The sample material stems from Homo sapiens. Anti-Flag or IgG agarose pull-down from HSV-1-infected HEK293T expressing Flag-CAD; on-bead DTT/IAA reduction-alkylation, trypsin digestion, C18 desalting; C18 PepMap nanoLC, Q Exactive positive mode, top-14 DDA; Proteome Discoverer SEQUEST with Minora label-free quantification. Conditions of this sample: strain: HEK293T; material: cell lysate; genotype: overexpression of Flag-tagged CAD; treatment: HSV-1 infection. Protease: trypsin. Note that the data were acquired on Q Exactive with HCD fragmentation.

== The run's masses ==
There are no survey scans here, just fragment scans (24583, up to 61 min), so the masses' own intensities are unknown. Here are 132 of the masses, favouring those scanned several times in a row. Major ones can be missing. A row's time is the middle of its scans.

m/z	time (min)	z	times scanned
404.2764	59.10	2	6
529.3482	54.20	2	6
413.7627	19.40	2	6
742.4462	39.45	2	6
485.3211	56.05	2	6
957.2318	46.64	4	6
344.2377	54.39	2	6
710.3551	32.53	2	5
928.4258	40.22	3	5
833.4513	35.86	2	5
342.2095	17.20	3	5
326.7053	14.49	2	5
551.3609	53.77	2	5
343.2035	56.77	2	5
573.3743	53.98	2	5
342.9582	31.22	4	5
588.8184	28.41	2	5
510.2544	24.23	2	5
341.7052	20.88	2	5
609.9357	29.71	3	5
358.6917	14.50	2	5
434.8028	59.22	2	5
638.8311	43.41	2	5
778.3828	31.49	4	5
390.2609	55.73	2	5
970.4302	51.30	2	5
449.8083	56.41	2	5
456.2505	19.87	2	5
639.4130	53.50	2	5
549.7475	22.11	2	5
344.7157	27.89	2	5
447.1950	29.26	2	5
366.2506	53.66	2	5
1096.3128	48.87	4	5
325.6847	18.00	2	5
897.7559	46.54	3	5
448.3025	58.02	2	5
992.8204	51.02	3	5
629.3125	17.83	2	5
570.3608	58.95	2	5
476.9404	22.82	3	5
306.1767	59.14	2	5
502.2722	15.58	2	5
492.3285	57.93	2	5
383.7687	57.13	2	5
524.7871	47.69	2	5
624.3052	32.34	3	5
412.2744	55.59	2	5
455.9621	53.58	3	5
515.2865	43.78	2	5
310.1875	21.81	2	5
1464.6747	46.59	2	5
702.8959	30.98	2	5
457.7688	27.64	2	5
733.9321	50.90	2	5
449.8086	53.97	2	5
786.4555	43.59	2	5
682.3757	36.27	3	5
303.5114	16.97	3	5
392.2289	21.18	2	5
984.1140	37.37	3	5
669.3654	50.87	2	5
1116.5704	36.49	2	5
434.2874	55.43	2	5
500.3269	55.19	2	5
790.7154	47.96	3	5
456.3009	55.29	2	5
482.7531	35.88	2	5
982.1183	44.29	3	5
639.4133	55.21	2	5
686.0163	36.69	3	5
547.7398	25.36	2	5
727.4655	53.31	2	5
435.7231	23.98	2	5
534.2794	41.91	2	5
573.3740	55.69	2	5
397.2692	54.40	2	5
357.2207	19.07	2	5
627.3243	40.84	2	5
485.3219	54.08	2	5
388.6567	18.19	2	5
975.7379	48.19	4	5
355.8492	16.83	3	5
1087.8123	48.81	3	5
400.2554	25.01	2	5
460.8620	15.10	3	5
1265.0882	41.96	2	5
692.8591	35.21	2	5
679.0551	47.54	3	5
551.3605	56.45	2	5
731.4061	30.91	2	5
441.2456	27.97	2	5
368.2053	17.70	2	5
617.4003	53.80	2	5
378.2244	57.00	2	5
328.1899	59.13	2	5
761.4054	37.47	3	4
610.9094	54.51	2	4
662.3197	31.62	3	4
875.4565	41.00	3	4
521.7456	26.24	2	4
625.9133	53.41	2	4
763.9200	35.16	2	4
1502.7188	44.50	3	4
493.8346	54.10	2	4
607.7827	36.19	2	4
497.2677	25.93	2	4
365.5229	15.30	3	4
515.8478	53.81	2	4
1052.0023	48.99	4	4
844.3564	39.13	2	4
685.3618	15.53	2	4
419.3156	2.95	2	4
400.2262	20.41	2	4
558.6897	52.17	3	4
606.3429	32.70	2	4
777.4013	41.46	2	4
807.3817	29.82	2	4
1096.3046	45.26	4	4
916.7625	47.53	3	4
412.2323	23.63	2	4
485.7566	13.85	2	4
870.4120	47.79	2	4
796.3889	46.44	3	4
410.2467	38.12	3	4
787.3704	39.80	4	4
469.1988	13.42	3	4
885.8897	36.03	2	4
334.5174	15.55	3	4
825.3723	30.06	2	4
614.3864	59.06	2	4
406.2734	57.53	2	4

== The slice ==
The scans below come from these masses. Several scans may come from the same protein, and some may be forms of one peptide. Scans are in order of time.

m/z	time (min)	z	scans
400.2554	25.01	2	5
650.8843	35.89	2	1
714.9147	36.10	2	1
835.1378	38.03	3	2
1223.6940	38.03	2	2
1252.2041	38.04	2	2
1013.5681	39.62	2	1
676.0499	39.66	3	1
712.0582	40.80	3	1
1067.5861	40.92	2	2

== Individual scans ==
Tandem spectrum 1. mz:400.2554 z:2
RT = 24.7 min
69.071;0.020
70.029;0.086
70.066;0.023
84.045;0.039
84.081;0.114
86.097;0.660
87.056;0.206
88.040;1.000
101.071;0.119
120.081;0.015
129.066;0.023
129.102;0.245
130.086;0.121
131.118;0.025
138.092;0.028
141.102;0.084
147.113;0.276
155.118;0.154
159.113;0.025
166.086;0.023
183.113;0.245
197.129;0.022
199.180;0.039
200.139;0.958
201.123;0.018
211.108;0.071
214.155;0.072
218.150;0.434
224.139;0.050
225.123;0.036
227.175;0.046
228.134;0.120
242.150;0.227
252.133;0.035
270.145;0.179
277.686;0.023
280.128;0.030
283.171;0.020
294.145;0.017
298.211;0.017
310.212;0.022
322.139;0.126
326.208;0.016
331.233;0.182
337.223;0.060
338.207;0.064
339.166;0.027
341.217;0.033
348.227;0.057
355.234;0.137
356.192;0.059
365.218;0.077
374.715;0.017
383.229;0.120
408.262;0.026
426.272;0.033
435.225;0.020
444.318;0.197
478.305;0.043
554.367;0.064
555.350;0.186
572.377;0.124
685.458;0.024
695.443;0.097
Peak annotations:
* 84.045 = imm. Q-NH3
* 84.081 = imm. K-NH3
* 86.097 = imm. L/I
* 87.056 = a1
* 101.071 = imm. Q
* 129.102 = y1-H2O
* 130.086 = y1-NH3
* 147.113 = y1
* 199.180 = LI-CO internal
* 200.139 = a2
* 201.123 = y2-NH3
* 211.108 = b2-NH3
* 214.155 = LQ-CO internal
* 218.150 = y2
* 227.175 = LI internal
* 228.134 = b2
* 242.150 = LQ internal
* 298.211 = LIA internal
* 331.233 = y3
* 339.166 = b3-NH3
* 355.234 = LQL internal
* 356.192 = b3
* 426.272 = QLIA internal
* 444.318 = y4
* 555.350 = y5-NH3
* 572.377 = y5
* 685.458 = y6
First choice: NLQLIAK
Reliability: secure, 99%
Lower-ranked matches: none found
Source protein: Multifunctional protein CAD (CAD, P27708)

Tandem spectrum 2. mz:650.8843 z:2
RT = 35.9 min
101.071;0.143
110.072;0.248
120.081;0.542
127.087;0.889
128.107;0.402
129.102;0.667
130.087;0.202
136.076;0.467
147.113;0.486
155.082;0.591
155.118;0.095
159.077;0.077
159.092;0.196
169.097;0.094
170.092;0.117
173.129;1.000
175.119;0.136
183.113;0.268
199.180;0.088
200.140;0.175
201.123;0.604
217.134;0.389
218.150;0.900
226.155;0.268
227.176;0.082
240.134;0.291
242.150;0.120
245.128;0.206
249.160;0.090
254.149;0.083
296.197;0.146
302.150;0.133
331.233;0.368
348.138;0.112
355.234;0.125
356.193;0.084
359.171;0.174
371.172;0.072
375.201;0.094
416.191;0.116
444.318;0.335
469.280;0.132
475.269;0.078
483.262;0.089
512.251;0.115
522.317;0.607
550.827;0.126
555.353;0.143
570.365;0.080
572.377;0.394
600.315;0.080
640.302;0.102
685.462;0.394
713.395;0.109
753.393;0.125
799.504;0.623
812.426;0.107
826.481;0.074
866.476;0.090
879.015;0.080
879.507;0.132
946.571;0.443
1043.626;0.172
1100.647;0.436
Compared with scan 1, this peptide measures about 501.26 Da heavier. Shared peaks include that scan's y1, y2, y3, y4, y5 and y6.
Peak annotations:
* 101.071 = imm. Q
* 120.081 = imm. F
* 127.087 = GP-CO internal
* 129.102 = y1-H2O
* 130.087 = y1-NH3
* 147.113 = y1
* 155.082 = GP internal
* 159.077 = TG internal
* 173.129 = a2
* 183.113 = b2-H2O
* 199.180 = LI-CO internal
* 200.140 = y2-H2O
* 201.123 = b2
* 217.134 = PF-CO internal
* 218.150 = y2
* 227.176 = LI internal
* 240.134 = b3-H2O
* 242.150 = LQ internal
* 245.128 = PF internal
* 302.150 = GPF internal
* 331.233 = y3
* 355.234 = LQL internal
* 356.193 = NLQ internal
* 359.171 = PFN internal
* 375.201 = FNL internal
* 416.191 = GPFN internal
* 444.318 = y4
* 469.280 = NLQL internal
* 522.317 = y9^2
* 550.827 = y10^2
* 555.353 = y5-NH3
* 572.377 = y5
* 600.315 = PFNLQ internal
* 685.462 = y6
* 713.395 = PFNLQL internal
* 799.504 = y7
* 946.571 = y8
* 1043.626 = y9
* 1100.647 = y10
First choice: VTGPFNLQLIAK
Reliability: secure, 99%
Lower-ranked matches: none found
Source protein: Multifunctional protein CAD (CAD, P27708)

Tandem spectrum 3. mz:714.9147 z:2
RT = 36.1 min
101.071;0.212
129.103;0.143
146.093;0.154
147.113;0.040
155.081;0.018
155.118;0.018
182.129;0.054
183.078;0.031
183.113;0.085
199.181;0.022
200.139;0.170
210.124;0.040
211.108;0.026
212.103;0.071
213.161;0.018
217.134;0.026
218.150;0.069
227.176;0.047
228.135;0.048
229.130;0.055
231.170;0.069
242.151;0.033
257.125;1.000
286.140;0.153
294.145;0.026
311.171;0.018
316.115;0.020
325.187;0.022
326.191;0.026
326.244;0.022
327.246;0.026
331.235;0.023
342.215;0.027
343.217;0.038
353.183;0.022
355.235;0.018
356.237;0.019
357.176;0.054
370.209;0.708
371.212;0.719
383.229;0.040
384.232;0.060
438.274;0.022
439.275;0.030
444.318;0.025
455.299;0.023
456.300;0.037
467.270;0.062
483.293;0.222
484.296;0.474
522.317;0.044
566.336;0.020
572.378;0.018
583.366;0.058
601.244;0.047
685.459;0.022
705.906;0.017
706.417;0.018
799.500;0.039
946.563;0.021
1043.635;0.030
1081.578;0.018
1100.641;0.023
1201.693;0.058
Against scan 2, the neutral mass is about 128.06 Da heavier. Shared peaks include scan 2's y4, y5, y6, y7, y8, y9, y9^2 and y10.
Peak annotations:
* 101.071 = a1
* 129.103 = y1-H2O
* 147.113 = y1
* 200.139 = a2
* 210.124 = b2-H2O
* 211.108 = b2-NH3
* 218.150 = y2
* 228.135 = b2
* 311.171 = b3-H2O
* 331.235 = y3
* 444.318 = y4
* 522.317 = y9^2
* 572.378 = y5
* 685.459 = y6
* 705.906 = p-H2O^2
* 799.500 = y7
* 946.563 = y8
* 1043.635 = y9
* 1081.578 = b10-NH3
* 1100.641 = y10
* 1201.693 = y11
First choice: QVTGPFNLQLIAK
Reliability: secure, 99%
Lower-ranked matches: none found
Source protein: Multifunctional protein CAD (CAD, P27708)

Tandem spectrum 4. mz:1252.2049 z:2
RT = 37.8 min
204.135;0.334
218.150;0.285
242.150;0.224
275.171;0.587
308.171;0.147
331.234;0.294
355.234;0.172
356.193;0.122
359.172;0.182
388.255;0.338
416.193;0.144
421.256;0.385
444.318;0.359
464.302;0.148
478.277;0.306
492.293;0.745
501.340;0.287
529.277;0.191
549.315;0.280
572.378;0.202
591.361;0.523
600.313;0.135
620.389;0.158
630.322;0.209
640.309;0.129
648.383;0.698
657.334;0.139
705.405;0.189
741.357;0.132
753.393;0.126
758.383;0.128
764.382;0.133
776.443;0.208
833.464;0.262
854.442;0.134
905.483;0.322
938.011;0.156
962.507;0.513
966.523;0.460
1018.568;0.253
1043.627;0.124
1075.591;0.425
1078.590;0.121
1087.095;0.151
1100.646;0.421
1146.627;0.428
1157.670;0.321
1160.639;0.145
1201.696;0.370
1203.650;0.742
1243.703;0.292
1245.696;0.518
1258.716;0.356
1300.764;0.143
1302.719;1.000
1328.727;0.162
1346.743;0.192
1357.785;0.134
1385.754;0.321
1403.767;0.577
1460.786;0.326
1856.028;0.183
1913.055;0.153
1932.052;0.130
Peak annotations:
* 218.150 = y2
* 242.150 = LQ internal
* 308.171 = VHA internal
* 331.234 = y3
* 355.234 = LQL internal
* 356.193 = NLQ internal
* 359.172 = PFN internal
* 416.193 = GPFN internal
* 421.256 = b4
* 444.318 = y4
* 464.302 = a5
* 492.293 = b5
* 572.378 = y5
* 591.361 = b6
* 600.313 = PFNLQ internal
* 620.389 = a7
* 648.383 = b7
* 776.443 = b8
* 962.507 = b9
* 966.523 = b18^2
* 1043.627 = y9
* 1075.591 = b10
* 1087.095 = b20^2
* 1100.646 = y10
* 1201.696 = y11
* 1203.650 = b11
* 1243.703 = p-NH3^2
* 1300.764 = y12
* 1302.719 = b12
* 1385.754 = b13-H2O
* 1403.767 = b13
* 1460.786 = b14
* 1856.028 = y16
* 1913.055 = y17
* 1932.052 = b18
First choice: AIVHAVGQE(cam)LQVTGPFNLQLIAK
Reliability: uncertain, 45%
Lower-ranked matches: AIVH(cam)AVGQELQVTGPFNLQLIAK - outside chance, 10%
Source protein: Multifunctional protein CAD (CAD, P27708), if the peptide is right

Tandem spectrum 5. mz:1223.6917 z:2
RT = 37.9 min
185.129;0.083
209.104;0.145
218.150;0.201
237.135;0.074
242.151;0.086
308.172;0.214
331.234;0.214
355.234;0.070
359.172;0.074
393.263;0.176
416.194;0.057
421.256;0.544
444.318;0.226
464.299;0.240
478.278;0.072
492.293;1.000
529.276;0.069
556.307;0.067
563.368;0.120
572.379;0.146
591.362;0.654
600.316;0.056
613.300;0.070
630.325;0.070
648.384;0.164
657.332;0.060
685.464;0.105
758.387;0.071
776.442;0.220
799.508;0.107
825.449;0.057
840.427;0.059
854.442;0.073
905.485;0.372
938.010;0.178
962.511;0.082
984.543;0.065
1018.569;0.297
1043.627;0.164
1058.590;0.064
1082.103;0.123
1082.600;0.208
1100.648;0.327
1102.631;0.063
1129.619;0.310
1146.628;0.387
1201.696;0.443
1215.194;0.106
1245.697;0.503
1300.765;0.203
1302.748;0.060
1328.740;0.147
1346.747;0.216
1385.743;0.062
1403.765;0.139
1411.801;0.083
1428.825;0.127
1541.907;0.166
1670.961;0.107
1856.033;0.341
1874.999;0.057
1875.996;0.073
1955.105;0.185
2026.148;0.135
Compared with scan 3, this peptide measures about 1017.55 Da heavier. The peaks in common include scan 3's y3, y4, y5, y6, y7, y9, y10 and y11. Moved by the same mass: scan 3's b2 to 1245.697 (b12 here).
Peak annotations:
* 185.129 = b2
* 209.104 = HA internal
* 218.150 = y2
* 237.135 = VH internal
* 242.151 = LQ internal
* 308.172 = VHA internal
* 331.234 = y3
* 355.234 = LQL internal
* 359.172 = PFN internal
* 393.263 = a4
* 416.194 = GPFN internal
* 421.256 = b4
* 444.318 = y4
* 464.299 = a5
* 492.293 = b5
* 563.368 = a6
* 572.379 = y5
* 591.362 = b6
* 600.316 = PFNLQ internal
* 648.384 = b7
* 685.464 = y6
* 776.442 = b8
* 799.508 = y7
* 905.485 = b9
* 938.010 = b18^2
* 1018.569 = b10
* 1043.627 = y9
* 1058.590 = b20^2
* 1082.103 = y20^2
* 1082.600 = y20^2 iso1
* 1100.648 = y10
* 1146.628 = b11
* 1201.696 = y11
* 1215.194 = p-NH3^2
* 1245.697 = b12
* 1300.765 = y12
* 1328.740 = b13-H2O
* 1346.747 = b13
* 1385.743 = b14-H2O
* 1403.765 = b14
* 1411.801 = y13-NH3
* 1428.825 = y13
* 1541.907 = y14
* 1670.961 = y15
* 1856.033 = y17
* 1874.999 = b18
* 1875.996 = b18 iso1
* 1955.105 = y18
* 2026.148 = y19
First choice: AIVHAVGQELQVTGPFNLQLIAK
Reliability: secure, 99%
Lower-ranked matches: none found
Source protein: Multifunctional protein CAD (CAD, P27708)

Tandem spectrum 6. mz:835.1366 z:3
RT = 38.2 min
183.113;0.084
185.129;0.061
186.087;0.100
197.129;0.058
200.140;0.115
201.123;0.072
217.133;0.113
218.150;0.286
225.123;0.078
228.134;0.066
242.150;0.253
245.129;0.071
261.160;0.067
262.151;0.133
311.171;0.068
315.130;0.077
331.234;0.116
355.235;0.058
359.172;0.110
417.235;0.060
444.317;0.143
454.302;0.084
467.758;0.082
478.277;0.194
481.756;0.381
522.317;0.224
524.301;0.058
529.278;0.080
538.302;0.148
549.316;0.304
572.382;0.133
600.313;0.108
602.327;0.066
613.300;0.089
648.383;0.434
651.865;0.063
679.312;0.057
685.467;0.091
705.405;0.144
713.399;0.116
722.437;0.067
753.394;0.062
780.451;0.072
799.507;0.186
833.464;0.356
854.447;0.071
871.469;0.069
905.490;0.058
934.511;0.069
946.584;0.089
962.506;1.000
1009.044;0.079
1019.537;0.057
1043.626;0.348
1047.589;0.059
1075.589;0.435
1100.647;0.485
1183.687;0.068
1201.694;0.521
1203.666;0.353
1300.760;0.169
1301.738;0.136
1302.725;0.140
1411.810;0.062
Relative to scan 5, this peptide measures about 57.02 Da heavier. Recurring here: scan 5's y4, y5, y6, y7, y9, y10, y11 and y12. Shifted by that mass: that scan's b2 to 242.150, b4 to 478.277, b5 to 549.316, b6 to 648.383, b7 to 705.405.
Peak annotations:
* 185.129 = IA internal
* 186.087 = GQ internal
* 200.140 = y2-H2O
* 201.123 = y2-NH3
* 217.133 = PF-CO internal
* 218.150 = y2
* 228.134 = QV internal
* 242.150 = b2
* 245.129 = PF internal
* 315.130 = GQE internal
* 331.234 = y3
* 355.235 = LQL internal
* 359.172 = PFN internal
* 417.235 = b8^2
* 444.317 = y4
* 478.277 = b4
* 481.756 = b9^2
* 522.317 = y9^2
* 538.302 = b10^2
* 549.316 = b5
* 572.382 = y5
* 600.313 = PFNLQ internal
* 602.327 = b11^2
* 648.383 = b6
* 651.865 = b12^2
* 685.467 = y6
* 705.405 = b7
* 713.399 = PFNLQL internal
* 799.507 = y7
* 833.464 = b8
* 934.511 = a9
* 962.506 = b9
* 1043.626 = y9
* 1047.589 = a10
* 1075.589 = b10
* 1100.647 = y10
* 1183.687 = y11-H2O
* 1201.694 = y11
* 1300.760 = y12
* 1302.725 = b12
First choice: (cam)-AIVHAVGQELQVTGPFNLQLIAK
Reliability: uncertain, 50%
Lower-ranked matches: AIVH(cam)AVGQELQVTGPFNLQLIAK - outside chance, 15%
Source protein: Multifunctional protein CAD (CAD, P27708), if the peptide is right

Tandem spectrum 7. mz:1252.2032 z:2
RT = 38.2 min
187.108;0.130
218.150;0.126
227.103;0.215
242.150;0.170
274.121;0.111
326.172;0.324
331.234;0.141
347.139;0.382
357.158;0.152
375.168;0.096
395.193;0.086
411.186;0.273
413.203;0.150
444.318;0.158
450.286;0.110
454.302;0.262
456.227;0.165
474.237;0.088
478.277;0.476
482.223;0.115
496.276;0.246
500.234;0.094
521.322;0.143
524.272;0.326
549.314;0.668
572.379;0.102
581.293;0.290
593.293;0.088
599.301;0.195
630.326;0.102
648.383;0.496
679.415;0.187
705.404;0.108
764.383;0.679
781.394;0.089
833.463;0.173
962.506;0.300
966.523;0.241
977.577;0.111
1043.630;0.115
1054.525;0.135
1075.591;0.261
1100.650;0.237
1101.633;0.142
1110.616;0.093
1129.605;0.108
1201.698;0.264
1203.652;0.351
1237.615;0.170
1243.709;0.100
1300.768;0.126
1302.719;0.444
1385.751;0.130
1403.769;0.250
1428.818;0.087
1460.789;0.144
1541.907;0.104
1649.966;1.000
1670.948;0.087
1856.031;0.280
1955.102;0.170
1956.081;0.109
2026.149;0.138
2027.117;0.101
Peak annotations:
* 218.150 = y2
* 242.150 = b2
* 331.234 = y3
* 444.318 = y4
* 450.286 = a4
* 478.277 = b4
* 521.322 = a5
* 549.314 = b5
* 572.379 = y5
* 648.383 = b6
* 705.404 = b7
* 833.463 = b8
* 962.506 = b9
* 966.523 = b18^2
* 1043.630 = y9
* 1075.591 = b10
* 1100.650 = y10
* 1201.698 = y11
* 1203.652 = b11
* 1300.768 = y12
* 1302.719 = b12
* 1385.751 = b13-H2O
* 1403.769 = b13
* 1428.818 = y13
* 1460.789 = b14
* 1541.907 = y14
* 1670.948 = y15
* 1856.031 = y17
* 1955.102 = y18
* 2026.149 = y19
First choice: (cam)-AIVHAVGQELQVTGPFNLQLIAK
Reliability: uncertain, 45%
Lower-ranked matches: AIVH(cam)AVGQELQVTGPFNLQLIAK - outside chance, 25%
Source protein: Multifunctional protein CAD (CAD, P27708), if the peptide is right

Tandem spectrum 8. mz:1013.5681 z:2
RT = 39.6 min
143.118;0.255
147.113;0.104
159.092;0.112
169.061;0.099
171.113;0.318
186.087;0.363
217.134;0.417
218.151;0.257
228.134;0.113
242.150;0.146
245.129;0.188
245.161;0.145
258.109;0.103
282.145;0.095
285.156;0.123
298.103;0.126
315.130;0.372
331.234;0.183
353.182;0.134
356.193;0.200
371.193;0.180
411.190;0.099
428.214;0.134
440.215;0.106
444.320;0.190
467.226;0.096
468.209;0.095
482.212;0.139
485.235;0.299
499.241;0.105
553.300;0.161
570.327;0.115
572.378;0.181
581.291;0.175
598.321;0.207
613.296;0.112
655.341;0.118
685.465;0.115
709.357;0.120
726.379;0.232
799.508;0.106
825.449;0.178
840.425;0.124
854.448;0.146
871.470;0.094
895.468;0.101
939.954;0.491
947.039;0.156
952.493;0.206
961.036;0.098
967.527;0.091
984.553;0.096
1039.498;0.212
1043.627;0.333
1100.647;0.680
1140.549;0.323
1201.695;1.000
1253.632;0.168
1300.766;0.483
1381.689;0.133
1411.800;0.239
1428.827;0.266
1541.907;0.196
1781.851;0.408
Compared with scan 5, this peptide measures about 420.25 Da lighter. The peaks in common include scan 5's y6, y7, y9, y10, y11, y12, y13 and y14. Moved by the same mass: scan 5's b6 to 171.113 (b2 here), b7 to 228.134 (b3 here), b8 to 356.193 (b4 here), b9 to 485.235 (b5 here), b10 to 598.321 (b6 here).
Peak annotations:
* 143.118 = a2
* 147.113 = y1
* 171.113 = b2
* 186.087 = GQ internal
* 217.134 = PF-CO internal
* 218.151 = y2
* 228.134 = b3
* 242.150 = LQ internal
* 245.129 = PF internal
* 258.109 = QE internal
* 285.156 = VGQ internal
* 315.130 = GQE internal
* 331.234 = y3
* 353.182 = QEL-H2O internal
* 356.193 = b4
* 371.193 = QEL internal
* 428.214 = GQEL internal
* 444.320 = y4
* 467.226 = b5-H2O
* 468.209 = b5-NH3
* 485.235 = b5
* 570.327 = a6
* 572.378 = y5
* 581.291 = b6-NH3
* 598.321 = b6
* 685.465 = y6
* 709.357 = b7-NH3
* 726.379 = b7
* 799.508 = y7
* 825.449 = b8
* 1043.627 = y9
* 1100.647 = y10
* 1201.695 = y11
* 1300.766 = y12
* 1411.800 = y13-NH3
* 1428.827 = y13
* 1541.907 = y14
First choice: AVGQELQVTGPFNLQLIAK
Reliability: secure, 99%
Lower-ranked matches: none found
Source protein: Multifunctional protein CAD (CAD, P27708)

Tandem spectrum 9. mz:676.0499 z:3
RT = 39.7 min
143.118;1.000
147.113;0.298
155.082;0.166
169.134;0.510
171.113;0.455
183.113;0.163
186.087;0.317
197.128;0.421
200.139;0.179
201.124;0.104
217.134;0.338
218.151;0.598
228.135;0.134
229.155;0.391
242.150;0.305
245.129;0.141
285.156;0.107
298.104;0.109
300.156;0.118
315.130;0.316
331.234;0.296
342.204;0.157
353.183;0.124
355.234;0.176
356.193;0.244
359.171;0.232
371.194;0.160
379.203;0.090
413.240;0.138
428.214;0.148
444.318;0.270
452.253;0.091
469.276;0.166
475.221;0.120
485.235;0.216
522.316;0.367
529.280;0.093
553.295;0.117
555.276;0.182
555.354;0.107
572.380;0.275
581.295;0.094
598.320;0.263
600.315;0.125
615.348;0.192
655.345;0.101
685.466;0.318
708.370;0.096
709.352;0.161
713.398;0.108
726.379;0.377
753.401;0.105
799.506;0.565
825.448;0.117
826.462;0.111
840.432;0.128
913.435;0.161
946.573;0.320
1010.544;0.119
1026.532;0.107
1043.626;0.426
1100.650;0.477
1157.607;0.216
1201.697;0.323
Same neutral mass as scan 8, at another charge and at about the same time. Shared peaks include scan 8's y3, y4, y5, y6, y7, y9, y10 and y11.
Peak annotations:
* 143.118 = a2
* 147.113 = y1
* 155.082 = GP internal
* 171.113 = b2
* 186.087 = GQ internal
* 200.139 = a3
* 201.124 = y2-NH3
* 217.134 = PF-CO internal
* 218.151 = y2
* 228.135 = b3
* 242.150 = LQ internal
* 245.129 = PF internal
* 285.156 = VGQ internal
* 315.130 = GQE internal
* 331.234 = y3
* 353.183 = QEL-H2O internal
* 355.234 = LQL internal
* 356.193 = b4
* 359.171 = PFN internal
* 371.194 = QEL internal
* 428.214 = GQEL internal
* 444.318 = y4
* 469.276 = NLQL internal
* 485.235 = b5
* 522.316 = y9^2
* 555.354 = y5-NH3
* 572.380 = y5
* 581.295 = b6-NH3
* 598.320 = b6
* 600.315 = PFNLQ internal
* 685.466 = y6
* 708.370 = b7-H2O
* 709.352 = b7-NH3
* 713.398 = PFNLQL internal
* 726.379 = b7
* 799.506 = y7
* 825.448 = b8
* 946.573 = y8
* 1043.626 = y9
* 1100.650 = y10
* 1201.697 = y11
First choice: AVGQELQVTGPFNLQLIAK
Reliability: secure, 99%
Lower-ranked matches: none found
Source protein: Multifunctional protein CAD (CAD, P27708)

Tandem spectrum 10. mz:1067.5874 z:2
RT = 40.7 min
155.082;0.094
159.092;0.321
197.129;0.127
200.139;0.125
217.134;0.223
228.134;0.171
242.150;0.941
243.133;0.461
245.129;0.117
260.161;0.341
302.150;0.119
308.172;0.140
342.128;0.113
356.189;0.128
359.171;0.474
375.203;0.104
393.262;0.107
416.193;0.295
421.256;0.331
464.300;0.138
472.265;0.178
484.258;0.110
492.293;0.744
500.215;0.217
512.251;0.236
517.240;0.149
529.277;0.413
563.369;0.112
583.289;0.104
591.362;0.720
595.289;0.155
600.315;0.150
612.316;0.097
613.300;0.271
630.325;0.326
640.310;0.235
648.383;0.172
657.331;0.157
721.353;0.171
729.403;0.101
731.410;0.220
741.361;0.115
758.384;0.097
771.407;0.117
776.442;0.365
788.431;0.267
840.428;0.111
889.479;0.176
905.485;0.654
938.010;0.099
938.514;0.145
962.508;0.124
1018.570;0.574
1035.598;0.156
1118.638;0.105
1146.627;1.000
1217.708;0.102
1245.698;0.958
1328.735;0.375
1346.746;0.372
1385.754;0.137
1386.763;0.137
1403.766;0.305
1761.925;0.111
Compared with scan 5, the neutral mass is about 312.21 Da lighter. The peaks in common include that scan's b8, b9, b10, b11, b12, b13, b14 and b18^2. Moved by the same mass: scan 5's y9 to 731.410 (y6 here), y10 to 788.431 (y7 here), y11 to 889.479 (y8 here).
Peak annotations:
* 155.082 = GP internal
* 200.139 = QV-CO internal
* 217.134 = PF-CO internal
* 228.134 = QV internal
* 242.150 = y2-H2O
* 243.133 = y2-NH3
* 245.129 = PF internal
* 260.161 = y2
* 302.150 = GPF internal
* 308.172 = VHA internal
* 359.171 = PFN internal
* 375.203 = FNL internal
* 393.262 = a4
* 416.193 = GPFN internal
* 421.256 = b4
* 464.300 = a5
* 492.293 = b5
* 563.369 = a6
* 591.362 = b6
* 600.315 = PFNLQ internal
* 648.383 = b7
* 731.410 = y6
* 771.407 = y7-NH3
* 776.442 = b8
* 788.431 = y7
* 889.479 = y8
* 905.485 = b9
* 938.010 = b18^2
* 938.514 = b18^2 iso1
* 1018.570 = b10
* 1118.638 = a11
* 1146.627 = b11
* 1217.708 = a12
* 1245.698 = b12
* 1328.735 = b13-H2O
* 1346.746 = b13
* 1385.754 = b14-H2O
* 1386.763 = b14-H2O iso1
* 1403.766 = b14
* 1761.925 = b17
First choice: AIVHAVGQELQVTGPFNLQL
Reliability: secure, 99%
Lower-ranked matches: none found
Source protein: Multifunctional protein CAD (CAD, P27708)

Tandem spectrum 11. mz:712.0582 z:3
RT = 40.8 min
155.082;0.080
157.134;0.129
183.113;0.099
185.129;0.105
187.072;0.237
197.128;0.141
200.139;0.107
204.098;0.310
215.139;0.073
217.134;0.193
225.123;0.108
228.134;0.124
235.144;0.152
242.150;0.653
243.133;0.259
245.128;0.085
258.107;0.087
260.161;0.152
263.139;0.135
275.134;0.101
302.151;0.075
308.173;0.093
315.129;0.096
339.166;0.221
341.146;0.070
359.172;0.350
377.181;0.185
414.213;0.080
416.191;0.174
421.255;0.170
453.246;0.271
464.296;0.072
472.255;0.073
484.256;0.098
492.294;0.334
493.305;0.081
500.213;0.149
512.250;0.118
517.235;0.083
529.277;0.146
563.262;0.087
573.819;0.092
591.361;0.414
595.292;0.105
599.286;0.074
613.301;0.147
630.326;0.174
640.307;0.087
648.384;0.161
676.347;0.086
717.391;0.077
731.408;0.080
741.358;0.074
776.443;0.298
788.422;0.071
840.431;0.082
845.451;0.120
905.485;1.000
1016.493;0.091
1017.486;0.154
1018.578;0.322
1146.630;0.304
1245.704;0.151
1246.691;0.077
The same neutral mass as scan 10, in a different charge state and at about the same time. Recurring here: scan 10's b7, b8, b9, b10, b11, b12, y2 and y6.
Peak annotations:
* 155.082 = GP internal
* 157.134 = a2
* 185.129 = b2
* 200.139 = QV-CO internal
* 217.134 = PF-CO internal
* 228.134 = QV internal
* 242.150 = y2-H2O
* 243.133 = y2-NH3
* 245.128 = PF internal
* 258.107 = QE internal
* 260.161 = y2
* 302.151 = GPF internal
* 308.173 = VHA internal
* 315.129 = GQE internal
* 359.172 = PFN internal
* 416.191 = GPFN internal
* 421.255 = b4
* 453.246 = b9^2
* 464.296 = a5
* 472.255 = PFNL internal
* 492.294 = b5
* 573.819 = b11^2
* 591.361 = b6
* 648.384 = b7
* 731.408 = y6
* 776.443 = b8
* 905.485 = b9
* 1018.578 = b10
* 1146.630 = b11
* 1245.704 = b12
First choice: AIVHAVGQELQVTGPFNLQL
Reliability: secure, 99%
Lower-ranked matches: none found
Source protein: Multifunctional protein CAD (CAD, P27708)

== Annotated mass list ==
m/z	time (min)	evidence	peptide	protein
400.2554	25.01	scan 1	NLQLIAK	CAD
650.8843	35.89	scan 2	VTGPFNLQLIAK	CAD
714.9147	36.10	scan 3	QVTGPFNLQLIAK	CAD
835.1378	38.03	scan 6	(cam)-AIVHAVGQELQVTGPFNLQLIAK (uncertain)	CAD, if the peptide is right
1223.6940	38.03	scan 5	AIVHAVGQELQVTGPFNLQLIAK	CAD
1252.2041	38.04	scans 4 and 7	AIVHAVGQE(cam)LQVTGPFNLQLIAK (only a guess)	CAD, if the peptide is right
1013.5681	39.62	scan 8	AVGQELQVTGPFNLQLIAK	CAD
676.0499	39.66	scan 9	AVGQELQVTGPFNLQLIAK	CAD
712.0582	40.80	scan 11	AIVHAVGQELQVTGPFNLQL	CAD
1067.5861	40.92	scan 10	AIVHAVGQELQVTGPFNLQL	CAD

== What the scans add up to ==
- Scans 1, 2, 3, 5, 8, 9, 10 and 11: 6 peptides of Multifunctional protein CAD (CAD, P27708). These scans cover residues 1184-1206 of its 2225 residues. Scans 4, 6 and 7 may belong here too.